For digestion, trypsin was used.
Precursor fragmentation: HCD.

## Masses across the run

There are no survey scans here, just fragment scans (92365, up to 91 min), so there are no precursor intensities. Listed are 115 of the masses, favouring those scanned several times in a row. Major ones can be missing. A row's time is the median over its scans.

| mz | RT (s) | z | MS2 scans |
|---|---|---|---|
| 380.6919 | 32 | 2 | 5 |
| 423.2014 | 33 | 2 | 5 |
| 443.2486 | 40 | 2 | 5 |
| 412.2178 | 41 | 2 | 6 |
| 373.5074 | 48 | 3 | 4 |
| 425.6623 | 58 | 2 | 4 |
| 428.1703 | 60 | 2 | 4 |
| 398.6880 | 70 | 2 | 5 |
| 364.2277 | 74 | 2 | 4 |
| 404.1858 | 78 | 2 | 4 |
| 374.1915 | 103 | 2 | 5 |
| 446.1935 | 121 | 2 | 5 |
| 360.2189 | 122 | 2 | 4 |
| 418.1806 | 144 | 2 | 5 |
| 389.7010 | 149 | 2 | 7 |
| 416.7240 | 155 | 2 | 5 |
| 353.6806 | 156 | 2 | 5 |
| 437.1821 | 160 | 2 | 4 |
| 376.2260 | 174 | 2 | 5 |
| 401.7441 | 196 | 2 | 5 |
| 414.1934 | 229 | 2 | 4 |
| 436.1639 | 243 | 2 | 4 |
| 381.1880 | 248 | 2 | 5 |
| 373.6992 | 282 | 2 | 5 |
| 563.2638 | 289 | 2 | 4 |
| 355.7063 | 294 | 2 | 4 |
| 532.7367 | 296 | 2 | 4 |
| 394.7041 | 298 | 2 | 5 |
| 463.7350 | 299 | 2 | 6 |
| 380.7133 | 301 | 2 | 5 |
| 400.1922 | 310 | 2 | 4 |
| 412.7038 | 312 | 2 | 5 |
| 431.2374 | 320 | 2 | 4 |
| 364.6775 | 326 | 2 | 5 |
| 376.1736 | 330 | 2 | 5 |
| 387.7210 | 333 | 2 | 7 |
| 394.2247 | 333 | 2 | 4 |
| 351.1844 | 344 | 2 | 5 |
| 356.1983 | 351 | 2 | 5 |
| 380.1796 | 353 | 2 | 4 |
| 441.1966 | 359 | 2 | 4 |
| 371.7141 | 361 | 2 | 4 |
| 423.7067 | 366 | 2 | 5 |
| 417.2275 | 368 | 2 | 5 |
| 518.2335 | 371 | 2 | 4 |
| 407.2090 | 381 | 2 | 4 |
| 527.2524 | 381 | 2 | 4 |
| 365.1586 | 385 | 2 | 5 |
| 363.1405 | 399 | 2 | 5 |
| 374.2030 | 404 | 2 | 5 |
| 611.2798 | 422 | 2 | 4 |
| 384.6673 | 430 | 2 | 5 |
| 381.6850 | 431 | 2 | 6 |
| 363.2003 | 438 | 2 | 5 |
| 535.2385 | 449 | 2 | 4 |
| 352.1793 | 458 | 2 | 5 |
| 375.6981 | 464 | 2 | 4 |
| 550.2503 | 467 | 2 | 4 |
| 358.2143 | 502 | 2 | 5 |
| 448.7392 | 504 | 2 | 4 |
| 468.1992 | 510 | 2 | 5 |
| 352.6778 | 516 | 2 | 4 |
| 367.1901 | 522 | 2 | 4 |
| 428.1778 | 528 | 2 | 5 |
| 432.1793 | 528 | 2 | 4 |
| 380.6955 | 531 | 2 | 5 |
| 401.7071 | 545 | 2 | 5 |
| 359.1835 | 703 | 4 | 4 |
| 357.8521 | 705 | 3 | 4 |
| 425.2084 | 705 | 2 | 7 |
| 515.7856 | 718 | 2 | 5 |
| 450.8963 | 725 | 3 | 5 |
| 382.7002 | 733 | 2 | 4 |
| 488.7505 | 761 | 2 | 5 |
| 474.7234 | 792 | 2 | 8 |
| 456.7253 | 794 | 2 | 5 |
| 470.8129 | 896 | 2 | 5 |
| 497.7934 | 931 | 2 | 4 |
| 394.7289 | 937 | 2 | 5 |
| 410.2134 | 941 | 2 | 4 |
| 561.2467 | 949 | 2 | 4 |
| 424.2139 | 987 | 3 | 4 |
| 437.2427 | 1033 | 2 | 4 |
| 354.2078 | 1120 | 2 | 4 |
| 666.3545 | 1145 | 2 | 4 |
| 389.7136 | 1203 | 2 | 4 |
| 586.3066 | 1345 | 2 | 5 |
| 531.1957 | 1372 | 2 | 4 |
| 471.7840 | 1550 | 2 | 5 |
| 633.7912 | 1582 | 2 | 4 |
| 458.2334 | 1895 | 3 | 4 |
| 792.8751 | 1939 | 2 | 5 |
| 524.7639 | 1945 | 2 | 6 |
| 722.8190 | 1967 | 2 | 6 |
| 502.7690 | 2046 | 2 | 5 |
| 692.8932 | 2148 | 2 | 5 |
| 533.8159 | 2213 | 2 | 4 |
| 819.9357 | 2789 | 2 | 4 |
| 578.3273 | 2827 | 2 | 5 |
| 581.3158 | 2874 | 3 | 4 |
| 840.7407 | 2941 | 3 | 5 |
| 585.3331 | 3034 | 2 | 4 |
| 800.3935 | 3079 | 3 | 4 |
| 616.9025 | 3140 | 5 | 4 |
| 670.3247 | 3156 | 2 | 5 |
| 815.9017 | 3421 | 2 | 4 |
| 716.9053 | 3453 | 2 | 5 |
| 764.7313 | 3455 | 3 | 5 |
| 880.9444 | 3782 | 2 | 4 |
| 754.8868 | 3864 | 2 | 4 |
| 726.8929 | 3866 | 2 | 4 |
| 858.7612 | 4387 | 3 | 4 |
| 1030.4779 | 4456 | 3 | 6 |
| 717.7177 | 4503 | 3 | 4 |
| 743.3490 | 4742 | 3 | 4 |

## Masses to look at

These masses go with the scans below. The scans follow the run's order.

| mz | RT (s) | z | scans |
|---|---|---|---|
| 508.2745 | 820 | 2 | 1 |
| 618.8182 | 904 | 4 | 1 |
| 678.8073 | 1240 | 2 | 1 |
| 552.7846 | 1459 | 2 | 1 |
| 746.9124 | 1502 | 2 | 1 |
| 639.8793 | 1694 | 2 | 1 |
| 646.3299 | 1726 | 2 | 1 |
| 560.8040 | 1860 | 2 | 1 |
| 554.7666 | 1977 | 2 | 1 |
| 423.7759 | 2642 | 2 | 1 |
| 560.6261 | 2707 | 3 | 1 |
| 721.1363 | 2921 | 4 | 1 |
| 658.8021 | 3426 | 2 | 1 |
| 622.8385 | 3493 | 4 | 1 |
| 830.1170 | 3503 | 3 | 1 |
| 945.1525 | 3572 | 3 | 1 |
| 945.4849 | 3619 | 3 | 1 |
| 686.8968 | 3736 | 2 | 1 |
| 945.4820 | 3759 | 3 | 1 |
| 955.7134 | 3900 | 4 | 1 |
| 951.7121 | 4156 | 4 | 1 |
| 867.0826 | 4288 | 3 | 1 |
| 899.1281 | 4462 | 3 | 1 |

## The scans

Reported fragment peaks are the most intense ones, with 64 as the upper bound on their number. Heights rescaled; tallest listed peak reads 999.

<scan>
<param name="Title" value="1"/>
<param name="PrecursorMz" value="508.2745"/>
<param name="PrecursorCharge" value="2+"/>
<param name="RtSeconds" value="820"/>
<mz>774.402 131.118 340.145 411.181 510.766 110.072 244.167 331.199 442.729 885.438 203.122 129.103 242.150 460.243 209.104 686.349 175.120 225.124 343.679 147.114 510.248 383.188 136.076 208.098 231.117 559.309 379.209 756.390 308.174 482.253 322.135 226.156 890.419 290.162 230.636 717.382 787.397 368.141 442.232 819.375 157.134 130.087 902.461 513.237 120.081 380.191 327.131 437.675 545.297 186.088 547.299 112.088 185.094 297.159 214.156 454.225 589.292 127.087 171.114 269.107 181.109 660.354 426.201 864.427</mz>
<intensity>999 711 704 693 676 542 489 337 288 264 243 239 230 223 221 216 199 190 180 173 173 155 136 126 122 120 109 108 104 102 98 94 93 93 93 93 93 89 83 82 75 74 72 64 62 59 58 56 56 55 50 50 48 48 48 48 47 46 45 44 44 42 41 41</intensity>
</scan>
Best candidate: LQGGTVESPK 0.99
What each peak is: 129.103 y1-H2O, 130.087 y1-NH3, 147.114 y1, 214.156 a2, 225.124 b2-NH3, 226.156 y2-H2O, 242.150 b2, 244.167 y2, 331.199 y3, 442.232 y4-H2O, 442.729 y9-H2O^2, 460.243 y4, 559.309 y5, 660.354 y6, 717.382 y7, 756.390 y8-H2O, 774.402 y8, 885.438 y9-NH3, 902.461 y9

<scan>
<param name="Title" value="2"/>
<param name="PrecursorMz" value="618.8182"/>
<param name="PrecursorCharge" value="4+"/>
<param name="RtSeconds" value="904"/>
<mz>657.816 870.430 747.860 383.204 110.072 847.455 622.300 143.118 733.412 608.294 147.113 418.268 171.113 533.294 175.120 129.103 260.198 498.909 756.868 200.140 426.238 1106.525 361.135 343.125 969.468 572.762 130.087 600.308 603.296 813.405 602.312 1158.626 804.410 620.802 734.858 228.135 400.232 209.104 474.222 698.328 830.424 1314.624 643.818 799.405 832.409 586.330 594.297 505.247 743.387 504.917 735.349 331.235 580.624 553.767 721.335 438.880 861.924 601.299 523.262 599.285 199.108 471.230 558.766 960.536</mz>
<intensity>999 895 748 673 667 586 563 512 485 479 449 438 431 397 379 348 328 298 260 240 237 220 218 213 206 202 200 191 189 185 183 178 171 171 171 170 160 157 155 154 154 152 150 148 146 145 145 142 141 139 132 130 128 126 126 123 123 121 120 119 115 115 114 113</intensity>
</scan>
Best candidate: VAQSHATHHHHAPTLNISDSALK 0.99
What each peak is: 110.072 Imm-H, 129.103 y1-H2O, 130.087 y1-NH3, 143.118 a2, 147.113 y1, 171.113 b2, 199.108 internal PT, 200.140 internal LN-CO, 209.104 internal HA, 228.135 internal LN, 260.198 y2, 331.235 y3, 361.135 internal SDSA, 418.268 y4, 426.238 internal PTLN, 438.880 b12^3, 471.230 b13^3, 504.917 b14^3, 505.247 b14^3 13C, 523.262 b5, 533.294 y5, 553.767 b10^2, 580.624 b16^3, 594.297 b6, 602.312 y6-H2O, 603.296 y6-NH3, 622.300 b11^2, 657.816 b12^2, 733.412 y7, 747.860 b14-H2O^2, 756.868 b14^2, 804.410 b15-H2O^2, 813.405 b15^2, 830.424 y8-NH3, 832.409 b8, 847.455 y8, 861.924 b16-NH3^2, 870.430 b16^2, 960.536 y9, 969.468 b9, 1106.525 b10, 1314.624 b12

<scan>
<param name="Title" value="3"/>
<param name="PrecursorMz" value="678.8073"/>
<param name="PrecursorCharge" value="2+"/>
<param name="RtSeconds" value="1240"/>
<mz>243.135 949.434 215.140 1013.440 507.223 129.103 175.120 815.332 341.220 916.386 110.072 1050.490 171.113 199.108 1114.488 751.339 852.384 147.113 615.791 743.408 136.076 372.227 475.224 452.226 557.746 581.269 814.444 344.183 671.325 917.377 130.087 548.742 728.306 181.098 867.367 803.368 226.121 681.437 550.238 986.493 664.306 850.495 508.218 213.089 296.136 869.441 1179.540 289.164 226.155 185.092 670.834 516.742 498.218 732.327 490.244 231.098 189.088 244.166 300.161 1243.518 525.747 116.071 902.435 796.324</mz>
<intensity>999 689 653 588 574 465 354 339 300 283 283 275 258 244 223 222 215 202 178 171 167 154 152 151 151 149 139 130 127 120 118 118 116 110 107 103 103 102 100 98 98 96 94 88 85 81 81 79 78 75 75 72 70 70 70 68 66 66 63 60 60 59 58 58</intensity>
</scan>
Best candidate: IETPTSM(ox)EYNR 0.99
What each peak is: 136.076 Imm-Y, 171.113 internal TP-CO, 175.120 y1, 181.098 internal TP-H2O, 189.088 internal TS, 199.108 internal TP, 213.089 internal ET-H2O, 215.140 a2, 231.098 internal ET, 243.135 b2, 289.164 y2, 344.183 b3, 452.226 y3, 475.224 y8-CH4SO^2, 498.218 y8-H2O^2, 507.223 y8^2, 525.747 y9-CH4SO^2, 548.742 y9-H2O^2, 557.746 y9^2, 581.269 y4, 664.306 y5-CH4SO, 728.306 y5, 751.339 y6-CH4SO, 815.332 y6, 852.384 y7-CH4SO, 916.386 y7, 1013.440 y8, 1050.490 y9-CH4SO, 1114.488 y9, 1179.540 y10-CH4SO

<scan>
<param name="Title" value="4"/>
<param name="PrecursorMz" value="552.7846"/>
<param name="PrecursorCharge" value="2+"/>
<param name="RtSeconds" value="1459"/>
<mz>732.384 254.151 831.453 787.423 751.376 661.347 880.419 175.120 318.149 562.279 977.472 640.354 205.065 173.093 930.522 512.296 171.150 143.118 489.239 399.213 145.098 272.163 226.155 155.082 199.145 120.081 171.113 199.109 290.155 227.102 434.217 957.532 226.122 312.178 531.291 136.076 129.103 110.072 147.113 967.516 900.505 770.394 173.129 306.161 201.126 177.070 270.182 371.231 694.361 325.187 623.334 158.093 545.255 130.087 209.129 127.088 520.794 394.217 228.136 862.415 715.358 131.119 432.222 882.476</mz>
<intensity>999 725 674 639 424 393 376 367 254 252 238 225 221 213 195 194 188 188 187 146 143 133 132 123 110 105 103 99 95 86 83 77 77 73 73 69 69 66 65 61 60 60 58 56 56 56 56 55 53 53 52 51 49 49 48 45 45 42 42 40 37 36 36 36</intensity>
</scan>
Best candidate: M(ox)GIFQLSHR 0.99
What each peak is: 110.072 Imm-H, 120.081 Imm-F, 158.093 y1-NH3, 175.120 y1, 177.070 a2, 205.065 b2, 254.151 b3-CH4SO, 290.155 a3, 312.178 y2, 318.149 b3, 394.217 y6^2, 399.213 y3, 512.296 y4, 623.334 y5-NH3, 640.354 y5, 770.394 y6-NH3, 787.423 y6, 900.505 y7, 957.532 y8
Probably mixed in: ATVVAVQQMR, 2+, precursor 551.80. Ions: 173.093 b2, 272.163 b3, 306.161 y2, 371.231 b4, 434.217 y3, 562.279 y4, 661.347 y5, 732.384 y6, 831.453 y7, 930.522 y8

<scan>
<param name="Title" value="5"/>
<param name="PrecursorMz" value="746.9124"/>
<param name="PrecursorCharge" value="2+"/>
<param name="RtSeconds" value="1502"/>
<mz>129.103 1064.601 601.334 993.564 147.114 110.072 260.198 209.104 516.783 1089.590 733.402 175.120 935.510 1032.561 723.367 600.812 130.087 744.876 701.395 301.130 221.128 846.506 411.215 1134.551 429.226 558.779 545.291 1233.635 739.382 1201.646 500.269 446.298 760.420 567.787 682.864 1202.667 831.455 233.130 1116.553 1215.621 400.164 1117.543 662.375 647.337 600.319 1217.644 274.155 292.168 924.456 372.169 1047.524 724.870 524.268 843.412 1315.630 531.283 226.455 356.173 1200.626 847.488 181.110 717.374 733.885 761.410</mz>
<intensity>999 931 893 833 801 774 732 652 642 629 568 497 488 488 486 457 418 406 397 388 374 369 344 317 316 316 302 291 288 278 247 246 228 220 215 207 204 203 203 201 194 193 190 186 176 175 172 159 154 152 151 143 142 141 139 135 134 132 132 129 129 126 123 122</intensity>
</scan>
Best candidate: KYHAFLASESVIK 0.99
What each peak is: 110.072 Imm-H, 129.103 y1-H2O, 130.087 y1-NH3, 147.114 y1, 181.110 internal HA-CO, 209.104 internal HA, 260.198 y2, 274.155 b2-H2O, 292.168 b2, 301.130 internal YH, 356.173 internal HAF, 372.169 internal YHA, 411.215 b3-H2O, 429.226 b3, 446.298 y4, 500.269 b4, 524.268 b9^2, 558.779 b10-H2O^2, 567.787 b10^2, 601.334 y11^2, 647.337 b5, 662.375 y6, 682.864 y12^2, 733.402 y7, 760.420 b6, 831.455 b7, 846.506 y8, 993.564 y9, 1047.524 b9, 1064.601 y10, 1116.553 b10-H2O, 1117.543 b10-NH3, 1134.551 b10, 1201.646 y11, 1215.621 b11-H2O, 1233.635 b11

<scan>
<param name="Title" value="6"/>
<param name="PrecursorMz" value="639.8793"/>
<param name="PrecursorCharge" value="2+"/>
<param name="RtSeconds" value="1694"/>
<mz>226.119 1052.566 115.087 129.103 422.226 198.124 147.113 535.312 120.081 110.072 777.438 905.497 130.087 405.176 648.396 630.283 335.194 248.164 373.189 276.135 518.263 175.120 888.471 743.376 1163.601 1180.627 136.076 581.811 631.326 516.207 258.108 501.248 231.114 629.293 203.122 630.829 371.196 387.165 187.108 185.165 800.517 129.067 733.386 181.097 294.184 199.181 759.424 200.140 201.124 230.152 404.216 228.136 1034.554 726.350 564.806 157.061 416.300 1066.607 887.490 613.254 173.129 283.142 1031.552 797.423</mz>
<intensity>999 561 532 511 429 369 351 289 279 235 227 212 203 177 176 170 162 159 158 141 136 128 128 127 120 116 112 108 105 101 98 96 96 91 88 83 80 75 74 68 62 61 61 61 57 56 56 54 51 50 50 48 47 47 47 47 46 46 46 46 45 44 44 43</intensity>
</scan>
Best candidate: no peptide assigned

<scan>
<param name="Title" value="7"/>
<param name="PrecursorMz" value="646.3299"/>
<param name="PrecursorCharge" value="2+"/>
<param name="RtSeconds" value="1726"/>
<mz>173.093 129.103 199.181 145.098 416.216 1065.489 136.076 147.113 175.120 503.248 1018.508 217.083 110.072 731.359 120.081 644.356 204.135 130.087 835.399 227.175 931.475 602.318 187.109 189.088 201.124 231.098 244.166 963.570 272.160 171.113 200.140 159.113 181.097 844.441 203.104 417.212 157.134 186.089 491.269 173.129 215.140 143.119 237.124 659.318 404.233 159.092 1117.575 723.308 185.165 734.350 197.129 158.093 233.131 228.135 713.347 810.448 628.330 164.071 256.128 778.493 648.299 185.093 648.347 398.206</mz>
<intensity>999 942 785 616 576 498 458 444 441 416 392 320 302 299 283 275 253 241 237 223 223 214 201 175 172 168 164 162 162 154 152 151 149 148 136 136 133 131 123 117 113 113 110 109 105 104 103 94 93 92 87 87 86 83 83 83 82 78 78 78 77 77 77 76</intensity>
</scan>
Best candidate: IITETNESWAK 0.99
What each peak is: 129.103 y1-H2O, 130.087 y1-NH3, 147.113 y1, 159.092 Imm-W, 199.181 a2, 200.140 y2-H2O, 201.124 y2-NH3, 227.175 b2, 404.233 y3, 491.269 y4, 734.350 y6, 835.399 y7, 1065.489 y9

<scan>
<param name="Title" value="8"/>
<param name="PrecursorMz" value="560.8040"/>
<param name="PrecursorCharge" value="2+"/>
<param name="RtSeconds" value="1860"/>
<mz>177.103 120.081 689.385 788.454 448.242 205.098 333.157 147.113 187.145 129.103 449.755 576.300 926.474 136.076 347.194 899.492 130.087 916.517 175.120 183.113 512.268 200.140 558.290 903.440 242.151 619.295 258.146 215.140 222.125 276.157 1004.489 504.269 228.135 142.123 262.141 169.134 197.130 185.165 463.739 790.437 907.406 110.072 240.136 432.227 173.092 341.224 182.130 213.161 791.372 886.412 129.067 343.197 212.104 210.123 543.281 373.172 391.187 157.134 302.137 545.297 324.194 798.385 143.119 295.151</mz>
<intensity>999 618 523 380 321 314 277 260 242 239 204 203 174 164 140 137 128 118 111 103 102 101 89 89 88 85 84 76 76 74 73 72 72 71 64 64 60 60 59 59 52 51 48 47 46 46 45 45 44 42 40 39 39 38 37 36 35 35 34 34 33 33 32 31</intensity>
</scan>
Best candidate: GFQVLQTAEK 0.99
What each peak is: 120.081 Imm-F, 129.103 y1-H2O, 130.087 y1-NH3, 147.113 y1, 173.092 internal TA, 177.103 a2, 185.165 internal VL-CO, 200.140 internal QV-CO, 205.098 b2, 213.161 internal VL, 228.135 internal QV, 242.151 internal LQ, 258.146 y2-H2O, 276.157 y2, 302.137 internal TAE, 333.157 b3, 343.197 internal LQT, 347.194 y3, 432.227 b4, 448.242 y4, 449.755 y8-H2O^2, 558.290 y5-H2O, 576.300 y5, 689.385 y6, 788.454 y7, 899.492 y8-NH3, 916.517 y8

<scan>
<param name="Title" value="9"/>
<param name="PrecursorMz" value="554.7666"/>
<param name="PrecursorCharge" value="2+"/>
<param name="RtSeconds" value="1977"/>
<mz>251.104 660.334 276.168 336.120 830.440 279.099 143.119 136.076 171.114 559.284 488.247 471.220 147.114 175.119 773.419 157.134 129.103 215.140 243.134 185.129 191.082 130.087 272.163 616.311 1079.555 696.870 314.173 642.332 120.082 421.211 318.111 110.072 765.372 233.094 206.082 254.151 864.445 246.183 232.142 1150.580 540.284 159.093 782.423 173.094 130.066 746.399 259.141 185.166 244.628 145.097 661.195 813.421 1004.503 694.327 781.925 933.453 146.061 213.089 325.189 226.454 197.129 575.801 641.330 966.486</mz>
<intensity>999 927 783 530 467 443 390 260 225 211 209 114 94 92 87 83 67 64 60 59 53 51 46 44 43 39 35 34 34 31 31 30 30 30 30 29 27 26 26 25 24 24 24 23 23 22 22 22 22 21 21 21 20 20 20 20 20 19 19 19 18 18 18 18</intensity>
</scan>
Best candidate: DYGITAPDTR 0.99
What each peak is: 136.076 Imm-Y, 143.119 internal GI-CO, 145.097 internal TA-CO, 171.114 internal GI, 173.094 internal TA, 175.119 y1, 197.129 internal IT-H2O, 213.089 internal PD, 215.140 internal IT, 251.104 a2, 254.151 internal GIT-H2O, 259.141 y2-NH3, 272.163 internal GIT, 276.168 y2, 279.099 b2, 318.111 b3-H2O, 336.120 b3, 471.220 y4-NH3, 488.247 y4, 559.284 y5, 660.334 y6, 773.419 y7, 830.440 y8

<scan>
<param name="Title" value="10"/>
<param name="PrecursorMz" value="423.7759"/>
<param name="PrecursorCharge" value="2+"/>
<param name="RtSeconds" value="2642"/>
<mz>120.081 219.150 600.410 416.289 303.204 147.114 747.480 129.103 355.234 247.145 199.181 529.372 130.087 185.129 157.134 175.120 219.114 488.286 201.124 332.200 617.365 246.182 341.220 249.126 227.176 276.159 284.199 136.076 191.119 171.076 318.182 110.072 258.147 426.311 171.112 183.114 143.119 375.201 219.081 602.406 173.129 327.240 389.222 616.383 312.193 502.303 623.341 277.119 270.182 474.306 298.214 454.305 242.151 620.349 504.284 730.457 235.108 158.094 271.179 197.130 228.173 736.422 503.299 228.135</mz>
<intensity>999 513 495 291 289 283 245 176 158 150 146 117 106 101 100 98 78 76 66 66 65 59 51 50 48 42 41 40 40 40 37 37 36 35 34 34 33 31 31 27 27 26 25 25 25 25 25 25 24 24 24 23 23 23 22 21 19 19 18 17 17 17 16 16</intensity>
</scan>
Best candidate: VFAIIGVK 0.98
What each peak is: 120.081 Imm-F, 129.103 y1-H2O, 130.087 y1-NH3, 143.119 internal IG-CO, 147.114 y1, 157.134 internal AI-CO, 171.112 internal IG, 185.129 internal AI, 191.119 internal FA-CO, 199.181 internal II-CO, 219.114 internal FA, 219.150 a2, 227.176 internal II, 228.173 y2-H2O, 246.182 y2, 247.145 b2, 270.182 internal IGV, 284.199 internal IIG, 298.214 internal AII, 303.204 y3, 318.182 b3, 332.200 internal FAI, 355.234 internal AIIG, 416.289 y4, 529.372 y5, 600.410 y6, 730.457 y7-NH3, 747.480 y7

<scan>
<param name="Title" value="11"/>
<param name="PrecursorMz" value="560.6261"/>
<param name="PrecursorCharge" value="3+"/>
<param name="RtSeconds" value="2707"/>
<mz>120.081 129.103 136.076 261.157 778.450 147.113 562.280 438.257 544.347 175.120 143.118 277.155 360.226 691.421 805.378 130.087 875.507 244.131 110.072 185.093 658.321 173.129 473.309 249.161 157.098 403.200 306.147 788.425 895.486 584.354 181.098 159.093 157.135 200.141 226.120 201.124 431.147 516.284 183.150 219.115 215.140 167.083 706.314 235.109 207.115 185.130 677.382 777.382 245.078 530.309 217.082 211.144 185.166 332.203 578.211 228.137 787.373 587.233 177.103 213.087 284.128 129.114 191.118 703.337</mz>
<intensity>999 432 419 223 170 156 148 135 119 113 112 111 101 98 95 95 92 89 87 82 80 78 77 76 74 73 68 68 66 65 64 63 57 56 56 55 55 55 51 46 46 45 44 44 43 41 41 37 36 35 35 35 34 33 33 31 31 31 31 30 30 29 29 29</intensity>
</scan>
Best candidate: VKDEEGFPSFALVNK 0.99
What each peak is: 120.081 Imm-F, 129.103 y1-H2O, 130.087 y1-NH3, 147.113 y1, 157.098 internal PS-CO, 157.135 internal AL-CO, 167.083 internal PS-H2O, 185.093 internal PS, 185.130 internal AL, 191.118 internal FA-CO, 207.115 internal SF-CO, 211.144 b2-NH3, 217.082 internal DE-CO, 219.115 internal FA, 235.109 internal SF, 244.131 y2-NH3, 245.078 internal DE, 261.157 y2, 306.147 internal SFA, 360.226 y3, 403.200 internal PSFA, 438.257 y8^2, 473.309 y4, 516.284 internal PSFAL, 544.347 y5, 691.421 y6, 777.382 a7, 778.450 y7, 787.373 b7-H2O, 805.378 b7, 875.507 y8

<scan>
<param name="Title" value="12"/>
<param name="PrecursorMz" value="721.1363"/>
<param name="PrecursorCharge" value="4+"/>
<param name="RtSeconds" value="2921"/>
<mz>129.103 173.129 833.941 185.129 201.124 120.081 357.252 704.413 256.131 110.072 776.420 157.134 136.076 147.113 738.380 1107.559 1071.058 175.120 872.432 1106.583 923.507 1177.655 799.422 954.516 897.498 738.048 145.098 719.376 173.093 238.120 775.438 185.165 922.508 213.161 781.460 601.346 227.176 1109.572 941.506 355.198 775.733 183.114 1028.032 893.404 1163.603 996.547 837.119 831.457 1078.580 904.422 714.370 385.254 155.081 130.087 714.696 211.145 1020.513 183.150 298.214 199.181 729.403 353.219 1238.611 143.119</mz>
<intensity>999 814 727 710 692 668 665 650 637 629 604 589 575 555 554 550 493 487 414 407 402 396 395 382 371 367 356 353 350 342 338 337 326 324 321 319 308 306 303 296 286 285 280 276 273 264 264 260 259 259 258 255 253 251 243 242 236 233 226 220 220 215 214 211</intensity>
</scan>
Best candidate: ATTVLALASGDSKPEDFNRPGHIFPLK 0.90
What each peak is: 110.072 Imm-H, 120.081 Imm-F, 129.103 y1-H2O, 130.087 y1-NH3, 145.098 a2, 147.113 y1, 155.081 b2-H2O, 173.093 b2, 256.131 b3-H2O, 298.214 internal LAL, 355.198 b4-H2O, 357.252 y3, 714.370 y19^3, 738.048 y20^3, 738.380 y20^3 13C, 775.733 y21^3, 776.420 y13-H2O^2, 799.422 y22^3, 833.941 y14^2, 837.119 y23^3, 941.506 y16^2, 1071.058 y19^2, 1106.583 y20^2

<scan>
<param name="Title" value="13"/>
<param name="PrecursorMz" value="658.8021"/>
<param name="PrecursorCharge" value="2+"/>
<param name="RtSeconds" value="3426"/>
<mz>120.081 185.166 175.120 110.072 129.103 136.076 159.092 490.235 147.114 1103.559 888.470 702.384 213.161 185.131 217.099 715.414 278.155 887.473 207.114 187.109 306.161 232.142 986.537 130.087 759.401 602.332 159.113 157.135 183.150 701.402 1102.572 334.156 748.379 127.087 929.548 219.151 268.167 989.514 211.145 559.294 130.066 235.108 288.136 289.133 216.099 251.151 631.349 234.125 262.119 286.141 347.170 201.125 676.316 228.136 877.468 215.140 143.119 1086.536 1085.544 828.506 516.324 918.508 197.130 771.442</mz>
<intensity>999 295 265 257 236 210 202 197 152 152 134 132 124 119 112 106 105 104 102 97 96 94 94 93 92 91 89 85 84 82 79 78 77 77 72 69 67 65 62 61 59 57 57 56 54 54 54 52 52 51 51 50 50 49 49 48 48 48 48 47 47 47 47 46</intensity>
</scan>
Best candidate: FSASTFWPDMK 0.90
What each peak is: 120.081 Imm-F, 129.103 y1-H2O, 130.087 y1-NH3, 147.114 y1, 159.092 Imm-W, 207.114 a2, 217.099 b2-H2O, 235.108 b2, 278.155 y2, 288.136 b3-H2O, 490.235 y4, 676.316 y5

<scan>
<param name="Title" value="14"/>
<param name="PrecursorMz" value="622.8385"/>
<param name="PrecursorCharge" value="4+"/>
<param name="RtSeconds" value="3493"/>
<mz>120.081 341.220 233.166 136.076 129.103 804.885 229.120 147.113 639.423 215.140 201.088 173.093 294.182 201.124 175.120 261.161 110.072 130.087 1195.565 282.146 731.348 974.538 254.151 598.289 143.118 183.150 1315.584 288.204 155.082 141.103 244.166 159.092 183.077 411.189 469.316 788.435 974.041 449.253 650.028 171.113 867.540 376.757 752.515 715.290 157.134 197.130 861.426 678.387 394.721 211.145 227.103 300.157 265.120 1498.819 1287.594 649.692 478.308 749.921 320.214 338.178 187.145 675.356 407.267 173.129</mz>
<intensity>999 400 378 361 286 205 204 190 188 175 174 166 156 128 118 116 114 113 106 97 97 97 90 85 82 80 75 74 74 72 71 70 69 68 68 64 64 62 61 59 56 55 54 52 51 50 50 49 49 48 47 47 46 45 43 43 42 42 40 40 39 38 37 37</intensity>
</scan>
Best candidate: EAVELPLTHPELYEDIGIKPPK 0.99
What each peak is: 110.072 Imm-H, 129.103 y1-H2O, 130.087 y1-NH3, 136.076 Imm-Y, 147.113 y1, 171.113 y3^2, 173.093 a2, 183.077 b2-H2O, 201.088 b2, 244.166 y2, 282.146 b3-H2O, 300.157 b3, 320.214 y6^2, 341.220 y3, 376.757 y7^2, 411.189 b4-H2O, 449.253 internal PLTH, 469.316 y4, 639.423 y6, 649.692 y17^3, 650.028 y17^3 13C, 749.921 y13^2, 867.540 y8, 974.041 y17^2, 974.538 y17^2 13C, 1498.819 y13

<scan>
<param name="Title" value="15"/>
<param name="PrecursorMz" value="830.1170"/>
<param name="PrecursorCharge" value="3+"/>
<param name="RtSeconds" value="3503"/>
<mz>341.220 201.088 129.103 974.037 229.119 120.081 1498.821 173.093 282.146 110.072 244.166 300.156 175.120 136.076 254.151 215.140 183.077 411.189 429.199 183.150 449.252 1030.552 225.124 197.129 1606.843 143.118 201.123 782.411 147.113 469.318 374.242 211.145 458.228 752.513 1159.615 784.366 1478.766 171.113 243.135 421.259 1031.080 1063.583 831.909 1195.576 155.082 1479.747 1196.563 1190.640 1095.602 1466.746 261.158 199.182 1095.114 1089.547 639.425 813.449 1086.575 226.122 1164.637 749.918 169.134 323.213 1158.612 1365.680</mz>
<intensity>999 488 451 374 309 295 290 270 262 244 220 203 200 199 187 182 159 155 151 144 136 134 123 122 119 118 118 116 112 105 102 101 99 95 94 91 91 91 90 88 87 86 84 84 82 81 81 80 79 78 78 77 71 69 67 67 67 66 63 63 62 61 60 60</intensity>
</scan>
Same neutral mass as scan 14, in a different charge state and at about the same time. Shared peaks include scan 14's y2, y3, y3^2, y4, y6, y13, y13^2 and y17^2.
Best candidate: EAVELPLTHPELYEDIGIKPPK 0.99
What each peak is: 110.072 Imm-H, 129.103 y1-H2O, 136.076 Imm-Y, 147.113 y1, 171.113 y3^2, 173.093 a2, 183.077 b2-H2O, 183.150 internal LP-CO, 197.129 internal LT-H2O, 201.088 b2, 201.123 internal VE-CO, 211.145 internal LP, 215.140 internal LT, 225.124 internal EL-H2O, 229.119 internal VE, 243.135 internal EL, 244.166 y2, 282.146 b3-H2O, 300.156 b3, 341.220 y3, 411.189 b4-H2O, 429.199 b4, 449.252 internal PLTH, 469.318 y4, 639.425 y6, 749.918 y13^2, 752.513 y7, 974.037 y17^2, 1498.821 y13

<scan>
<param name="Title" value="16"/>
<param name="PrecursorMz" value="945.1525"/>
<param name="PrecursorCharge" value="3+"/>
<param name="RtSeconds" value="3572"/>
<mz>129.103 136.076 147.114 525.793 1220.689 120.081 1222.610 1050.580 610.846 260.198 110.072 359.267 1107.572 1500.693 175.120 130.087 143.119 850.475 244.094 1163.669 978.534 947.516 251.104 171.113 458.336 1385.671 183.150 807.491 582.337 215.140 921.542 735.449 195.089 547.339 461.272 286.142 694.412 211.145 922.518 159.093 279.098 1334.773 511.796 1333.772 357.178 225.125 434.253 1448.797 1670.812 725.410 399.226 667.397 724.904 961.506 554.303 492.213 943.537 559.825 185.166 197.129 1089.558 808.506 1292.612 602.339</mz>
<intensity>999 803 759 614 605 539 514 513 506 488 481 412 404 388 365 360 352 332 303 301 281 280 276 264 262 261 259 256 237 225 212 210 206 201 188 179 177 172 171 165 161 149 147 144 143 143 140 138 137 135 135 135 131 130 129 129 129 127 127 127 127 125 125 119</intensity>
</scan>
Best candidate: KPAHLFLNELGIDYDEQDNYVVIK 0.99
What each peak is: 110.072 Imm-H, 120.081 Imm-F, 129.103 y1-H2O, 130.087 y1-NH3, 136.076 Imm-Y, 143.119 internal LG-CO, 147.114 y1, 171.113 internal LG, 244.094 internal NE, 251.104 internal DY-CO, 260.198 y2, 279.098 internal DY, 286.142 internal GID, 357.178 internal LNE, 359.267 y3, 399.226 internal LGID, 434.253 b4, 458.336 y4, 461.272 b8^2, 492.213 internal DNYV, 525.793 b9^2, 547.339 b5, 582.337 b10^2, 602.339 b11-NH3^2, 610.846 b11^2, 667.397 b12^2, 694.412 b6, 724.904 b13^2, 725.410 b13^2 13C, 735.449 y6, 807.491 b7, 850.475 y7, 921.542 b8, 961.506 y8-NH3, 978.534 y8, 1050.580 b9, 1089.558 y9-H2O, 1107.572 y9, 1163.669 b10, 1220.689 b11, 1222.610 y10, 1333.772 b12, 1334.773 b12 13C, 1385.671 y11, 1448.797 b13, 1500.693 y12, 1670.812 y14

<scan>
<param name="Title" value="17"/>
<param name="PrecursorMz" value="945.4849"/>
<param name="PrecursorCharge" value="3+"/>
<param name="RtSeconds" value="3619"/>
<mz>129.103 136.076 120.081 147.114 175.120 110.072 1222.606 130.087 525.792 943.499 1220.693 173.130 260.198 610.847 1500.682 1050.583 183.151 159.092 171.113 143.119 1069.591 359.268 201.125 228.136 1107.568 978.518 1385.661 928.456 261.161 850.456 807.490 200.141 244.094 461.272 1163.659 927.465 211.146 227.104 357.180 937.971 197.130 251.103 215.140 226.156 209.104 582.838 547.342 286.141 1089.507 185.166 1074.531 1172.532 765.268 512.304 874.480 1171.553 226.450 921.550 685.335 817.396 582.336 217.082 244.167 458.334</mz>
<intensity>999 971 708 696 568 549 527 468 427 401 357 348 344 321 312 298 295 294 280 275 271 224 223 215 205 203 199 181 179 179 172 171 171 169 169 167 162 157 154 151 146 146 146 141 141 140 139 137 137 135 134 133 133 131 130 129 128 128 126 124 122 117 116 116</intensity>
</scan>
Best candidate: KPAHLFLNELGIDYDEQDNYVVIK with an M+1 precursor 0.99
What each peak is: 110.072 Imm-H, 120.081 Imm-F, 129.103 y1-H2O, 130.087 y1-NH3, 136.076 Imm-Y, 143.119 internal LG-CO, 147.114 y1, 171.113 internal LG, 200.141 internal LN-CO, 209.104 internal AH, 226.156 b2, 228.136 internal LN, 244.094 internal NE, 260.198 y2, 261.161 internal LF, 286.141 internal GID, 357.180 internal LNE, 359.268 y3, 458.334 y4, 461.272 b8^2, 525.792 b9^2, 547.342 b5, 582.336 b10^2, 582.838 b10^2 13C, 610.847 b11^2, 807.490 b7, 850.456 y7, 928.456 b16^2, 978.518 y8, 1050.583 b9, 1107.568 y9, 1163.659 b10, 1220.693 b11, 1222.606 y10, 1385.661 y11, 1500.682 y12

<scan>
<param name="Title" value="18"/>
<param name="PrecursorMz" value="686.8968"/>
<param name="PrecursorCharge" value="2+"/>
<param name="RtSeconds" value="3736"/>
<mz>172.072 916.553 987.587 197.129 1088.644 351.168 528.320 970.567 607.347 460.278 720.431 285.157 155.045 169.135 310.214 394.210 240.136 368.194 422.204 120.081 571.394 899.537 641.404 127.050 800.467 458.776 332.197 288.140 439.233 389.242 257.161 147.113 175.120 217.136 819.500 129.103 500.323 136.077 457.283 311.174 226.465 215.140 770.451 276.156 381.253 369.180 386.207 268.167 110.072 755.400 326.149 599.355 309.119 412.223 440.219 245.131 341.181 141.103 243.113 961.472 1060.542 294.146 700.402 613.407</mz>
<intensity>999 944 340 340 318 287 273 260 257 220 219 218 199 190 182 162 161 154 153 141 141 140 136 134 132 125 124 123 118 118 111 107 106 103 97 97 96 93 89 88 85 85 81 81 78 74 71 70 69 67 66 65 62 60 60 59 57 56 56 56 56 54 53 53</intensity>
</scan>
Best candidate: GNLTAPVLFALEK 0.99
What each peak is: 120.081 Imm-F, 129.103 y1-H2O, 147.113 y1, 155.045 b2-NH3, 169.135 internal PV-CO, 172.072 b2, 197.129 internal PV, 215.140 internal LT, 257.161 a3, 268.167 internal APV, 276.156 y2, 285.157 b3, 310.214 internal PVL, 332.197 internal LFA, 368.194 b4-H2O, 369.180 b4-NH3, 381.253 internal APVL, 386.207 b4, 389.242 y3, 439.233 b5-H2O, 440.219 b5-NH3, 457.283 internal PVLF, 458.776 y8^2, 460.278 y4, 528.320 internal PVLFA, 607.347 y5, 641.404 internal PVLFAL, 720.431 y6, 819.500 y7, 916.553 y8, 970.567 y9-NH3, 987.587 y9, 1088.644 y10

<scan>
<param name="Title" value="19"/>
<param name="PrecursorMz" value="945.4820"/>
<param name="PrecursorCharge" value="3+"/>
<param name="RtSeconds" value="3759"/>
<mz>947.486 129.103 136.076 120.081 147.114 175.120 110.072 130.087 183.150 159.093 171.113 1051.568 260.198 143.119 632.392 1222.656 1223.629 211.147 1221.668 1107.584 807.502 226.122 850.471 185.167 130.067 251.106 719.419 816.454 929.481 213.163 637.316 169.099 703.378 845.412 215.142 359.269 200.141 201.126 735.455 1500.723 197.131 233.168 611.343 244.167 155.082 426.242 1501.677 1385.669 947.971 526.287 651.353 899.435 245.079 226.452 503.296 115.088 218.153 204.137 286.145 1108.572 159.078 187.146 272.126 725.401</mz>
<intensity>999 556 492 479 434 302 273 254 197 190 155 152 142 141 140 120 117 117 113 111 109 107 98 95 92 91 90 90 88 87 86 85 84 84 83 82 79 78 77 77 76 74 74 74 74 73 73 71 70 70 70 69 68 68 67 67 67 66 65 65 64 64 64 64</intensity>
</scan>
Compared with scan 16, this peptide measures about 0.99 Da heavier. Shared peaks include scan 16's y1, y2, y3, y6, y7, y9, y11 and y12. Moved by the same mass, divided by the ion's charge: that scan's b9 to 1051.568, b9^2 to 526.287, b11 to 1221.668, b11^2 to 611.343, b13^2 to 725.401.
Best candidate: KPAHLFLN(deam)ELGIDYDEQDNYVVIK 0.85
What each peak is: 110.072 Imm-H, 120.081 Imm-F, 129.103 y1-H2O, 130.087 y1-NH3, 136.076 Imm-Y, 147.114 y1, 260.198 y2, 286.145 internal GID, 359.269 y3, 526.287 b9^2, 611.343 b11^2, 725.401 b13^2, 735.455 y6, 807.502 b7, 850.471 y7, 947.971 y16-H2O^2, 1051.568 b9, 1107.584 y9, 1221.668 b11, 1385.669 y11, 1500.723 y12

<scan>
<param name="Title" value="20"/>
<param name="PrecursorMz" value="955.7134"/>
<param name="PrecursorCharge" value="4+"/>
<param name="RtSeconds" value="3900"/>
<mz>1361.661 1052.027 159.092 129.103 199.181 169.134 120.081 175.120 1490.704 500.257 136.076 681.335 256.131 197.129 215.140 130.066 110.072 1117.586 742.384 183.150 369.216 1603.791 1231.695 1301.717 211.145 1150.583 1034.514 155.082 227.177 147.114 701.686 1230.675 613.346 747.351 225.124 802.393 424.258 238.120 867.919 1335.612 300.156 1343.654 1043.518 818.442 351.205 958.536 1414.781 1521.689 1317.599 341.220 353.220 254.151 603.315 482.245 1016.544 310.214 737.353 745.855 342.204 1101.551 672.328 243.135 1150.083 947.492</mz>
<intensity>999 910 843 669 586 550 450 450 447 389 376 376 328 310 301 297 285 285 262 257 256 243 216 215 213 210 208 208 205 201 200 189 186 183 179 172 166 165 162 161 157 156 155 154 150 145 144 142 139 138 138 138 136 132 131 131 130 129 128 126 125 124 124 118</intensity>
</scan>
Best candidate: LIDYGFHGPTM(ox)SWPVPGTLMIEPTESESKAELDR 0.90
What each peak is: 110.072 Imm-H, 120.081 Imm-F, 136.076 Imm-Y, 155.082 internal GP, 159.092 Imm-W, 169.134 internal PV-CO, 175.120 y1, 197.129 internal PV, 199.181 a2, 215.140 internal TL, 225.124 internal IE-H2O, 227.177 b2, 238.120 internal GPT-H2O, 243.135 internal IE, 254.151 internal VPG, 256.131 internal GPT, 342.204 b3, 351.205 internal PVPG, 369.216 internal PGTL, 500.257 internal PGTLM, 603.315 y5, 613.346 internal PGTLMI, 672.328 y12-H2O^2, 681.335 y12^2, 701.686 y19^3, 745.855 y13^2, 802.393 y14^2, 818.442 y7, 867.919 y15^2, 947.492 y8, 1034.514 y9, 1043.518 b19^2, 1052.027 y19^2, 1101.551 b10, 1150.083 y21^2, 1150.583 y21^2 13C, 1317.599 b12-H2O, 1335.612 b12, 1343.654 y12-H2O, 1361.661 y12, 1490.704 y13, 1521.689 b13, 1603.791 y14

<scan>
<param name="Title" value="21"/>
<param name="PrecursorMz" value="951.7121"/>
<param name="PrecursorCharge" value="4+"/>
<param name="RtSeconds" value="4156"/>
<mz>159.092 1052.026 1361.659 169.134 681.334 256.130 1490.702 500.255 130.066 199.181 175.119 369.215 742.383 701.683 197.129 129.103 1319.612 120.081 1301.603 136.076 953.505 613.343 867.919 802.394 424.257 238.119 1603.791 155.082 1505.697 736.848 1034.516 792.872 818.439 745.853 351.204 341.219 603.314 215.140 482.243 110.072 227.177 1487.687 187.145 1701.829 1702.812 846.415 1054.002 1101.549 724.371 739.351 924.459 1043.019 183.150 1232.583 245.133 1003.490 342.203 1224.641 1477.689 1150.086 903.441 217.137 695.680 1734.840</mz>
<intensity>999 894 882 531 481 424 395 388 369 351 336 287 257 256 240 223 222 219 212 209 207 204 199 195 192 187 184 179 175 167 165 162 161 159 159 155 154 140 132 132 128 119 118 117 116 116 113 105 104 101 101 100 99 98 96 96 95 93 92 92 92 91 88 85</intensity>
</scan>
Compared with scan 20, the neutral mass is about 16.01 Da lighter. Recurring here: that scan's y13, y13^2, y14, y14^2, y15^2, y19^2, y19^3 and y21^2. Moved by the same mass: that scan's b12 to 1319.612, b13 to 1505.697.
Best candidate: LIDYGFHGPTMSWPVPGTLMIEPTESESKAELDR 0.99
What each peak is: 110.072 Imm-H, 120.081 Imm-F, 136.076 Imm-Y, 155.082 internal GP, 159.092 Imm-W, 169.134 internal PV-CO, 175.119 y1, 187.145 internal TL-CO, 197.129 internal PV, 199.181 a2, 215.140 internal TL, 217.137 internal LM-CO, 227.177 b2, 238.119 internal GPT-H2O, 245.133 internal LM, 256.130 internal GPT, 342.203 b3, 351.204 internal PVPG, 369.215 internal PGTL, 500.255 internal PGTLM, 603.314 y5, 613.343 internal PGTLMI, 681.334 y12^2, 701.683 y19^3, 736.848 y13-H2O^2, 745.853 y13^2, 792.872 b14-H2O^2, 802.394 y14^2, 818.439 y7, 846.415 b7, 867.919 y15^2, 903.441 b8, 924.459 y16^2, 1003.490 y18^2, 1034.516 y9, 1043.019 y19-H2O^2, 1052.026 y19^2, 1101.549 b10, 1150.086 y21^2, 1232.583 b11, 1301.603 b12-H2O, 1319.612 b12, 1361.659 y12, 1487.687 b13-H2O, 1490.702 y13, 1505.697 b13, 1603.791 y14, 1701.829 b15, 1734.840 y15

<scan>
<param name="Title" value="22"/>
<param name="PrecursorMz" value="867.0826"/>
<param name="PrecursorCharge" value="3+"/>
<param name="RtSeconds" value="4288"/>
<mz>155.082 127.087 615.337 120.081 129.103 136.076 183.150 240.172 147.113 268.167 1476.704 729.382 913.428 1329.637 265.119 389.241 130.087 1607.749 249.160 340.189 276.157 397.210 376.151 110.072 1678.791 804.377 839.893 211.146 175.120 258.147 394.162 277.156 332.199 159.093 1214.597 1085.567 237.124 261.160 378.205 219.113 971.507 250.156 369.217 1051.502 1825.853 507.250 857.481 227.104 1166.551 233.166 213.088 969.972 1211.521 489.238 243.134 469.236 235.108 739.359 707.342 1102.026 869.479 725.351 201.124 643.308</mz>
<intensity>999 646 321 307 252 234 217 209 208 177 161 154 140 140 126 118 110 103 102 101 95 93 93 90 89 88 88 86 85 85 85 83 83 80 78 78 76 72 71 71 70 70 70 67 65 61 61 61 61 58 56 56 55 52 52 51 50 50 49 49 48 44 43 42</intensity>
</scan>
Best candidate: GPIETYIFAMFDENNKNPELEK 0.99
What each peak is: 120.081 Imm-F, 127.087 a2, 129.103 y1-H2O, 130.087 y1-NH3, 136.076 Imm-Y, 147.113 y1, 155.082 b2, 183.150 internal PI-CO, 211.146 internal PI, 219.113 internal FA, 227.104 internal PE, 233.166 internal IF-CO, 237.124 internal TY-CO, 240.172 a3, 243.134 internal IE, 249.160 internal YI-CO, 250.156 b3-H2O, 258.147 y2-H2O, 261.160 internal IF, 265.119 internal TY, 268.167 b3, 276.157 y2, 277.156 internal YI, 332.199 internal IFA, 340.189 internal PIE, 369.217 a4, 376.151 internal ETY-H2O, 378.205 internal TYI, 389.241 y3, 394.162 internal ETY, 397.210 b4, 507.250 internal IETY, 615.337 y5, 643.308 b6-H2O, 729.382 y6, 804.377 y13^2, 839.893 y14^2, 857.481 y7, 913.428 y15^2, 969.972 y16^2, 1051.502 y17^2, 1085.567 y9, 1102.026 y18^2, 1166.551 y19^2, 1214.597 y10, 1329.637 y11, 1476.704 y12, 1607.749 y13, 1678.791 y14, 1825.853 y15

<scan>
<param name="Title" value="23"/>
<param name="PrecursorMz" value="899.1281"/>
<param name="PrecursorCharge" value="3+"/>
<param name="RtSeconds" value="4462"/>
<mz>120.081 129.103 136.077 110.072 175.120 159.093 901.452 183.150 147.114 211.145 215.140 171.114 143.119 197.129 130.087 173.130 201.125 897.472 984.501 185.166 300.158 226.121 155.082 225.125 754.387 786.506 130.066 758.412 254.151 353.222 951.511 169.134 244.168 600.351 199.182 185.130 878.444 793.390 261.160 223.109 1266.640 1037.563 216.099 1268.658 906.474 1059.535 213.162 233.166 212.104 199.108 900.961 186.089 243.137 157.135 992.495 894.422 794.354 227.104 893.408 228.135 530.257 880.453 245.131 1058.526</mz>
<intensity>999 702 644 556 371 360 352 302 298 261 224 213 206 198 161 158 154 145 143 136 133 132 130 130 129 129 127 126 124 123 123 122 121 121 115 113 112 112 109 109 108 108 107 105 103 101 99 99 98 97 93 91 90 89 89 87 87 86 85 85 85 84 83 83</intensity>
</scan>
Best candidate: AVELLYETALISSGYTPESPAELGGK 0.25
What each peak is: 129.103 y1-H2O, 130.087 y1-NH3, 136.077 Imm-Y, 143.119 a2, 147.114 y1, 171.114 b2, 228.135 internal LGG, 243.137 y5-H2O^2, 261.160 y3, 300.158 b3, 758.412 y8, 880.453 y18-NH3^2, 984.501 y10

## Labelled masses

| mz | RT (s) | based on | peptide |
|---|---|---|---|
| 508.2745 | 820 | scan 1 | LQGGTVESPK |
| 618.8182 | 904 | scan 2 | VAQSHATHHHHAPTLNISDSALK |
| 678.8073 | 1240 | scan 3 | IETPTSM(ox)EYNR |
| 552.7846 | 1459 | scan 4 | M(ox)GIFQLSHR |
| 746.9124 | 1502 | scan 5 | KYHAFLASESVIK |
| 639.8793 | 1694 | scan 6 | unassigned |
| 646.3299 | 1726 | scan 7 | IITETNESWAK |
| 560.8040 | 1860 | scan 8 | GFQVLQTAEK |
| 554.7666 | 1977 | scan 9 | DYGITAPDTR |
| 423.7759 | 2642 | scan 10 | VFAIIGVK |
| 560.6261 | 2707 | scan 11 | VKDEEGFPSFALVNK |
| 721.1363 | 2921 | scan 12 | ATTVLALASGDSKPEDFNRPGHIFPLK |
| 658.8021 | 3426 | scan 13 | FSASTFWPDMK |
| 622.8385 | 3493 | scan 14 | EAVELPLTHPELYEDIGIKPPK |
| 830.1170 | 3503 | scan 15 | EAVELPLTHPELYEDIGIKPPK |
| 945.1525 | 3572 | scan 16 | KPAHLFLNELGIDYDEQDNYVVIK |
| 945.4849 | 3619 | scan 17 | KPAHLFLNELGIDYDEQDNYVVIK with an M+1 precursor |
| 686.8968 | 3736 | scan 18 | GNLTAPVLFALEK |
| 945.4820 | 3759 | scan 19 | KPAHLFLN(deam)ELGIDYDEQDNYVVIK |
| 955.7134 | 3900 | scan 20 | LIDYGFHGPTM(ox)SWPVPGTLMIEPTESESKAELDR |
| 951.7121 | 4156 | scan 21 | LIDYGFHGPTMSWPVPGTLMIEPTESESKAELDR |
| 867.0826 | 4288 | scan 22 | GPIETYIFAMFDENNKNPELEK |
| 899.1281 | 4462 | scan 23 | AVELLYETALISSGYTPESPAELGGK (only a guess) |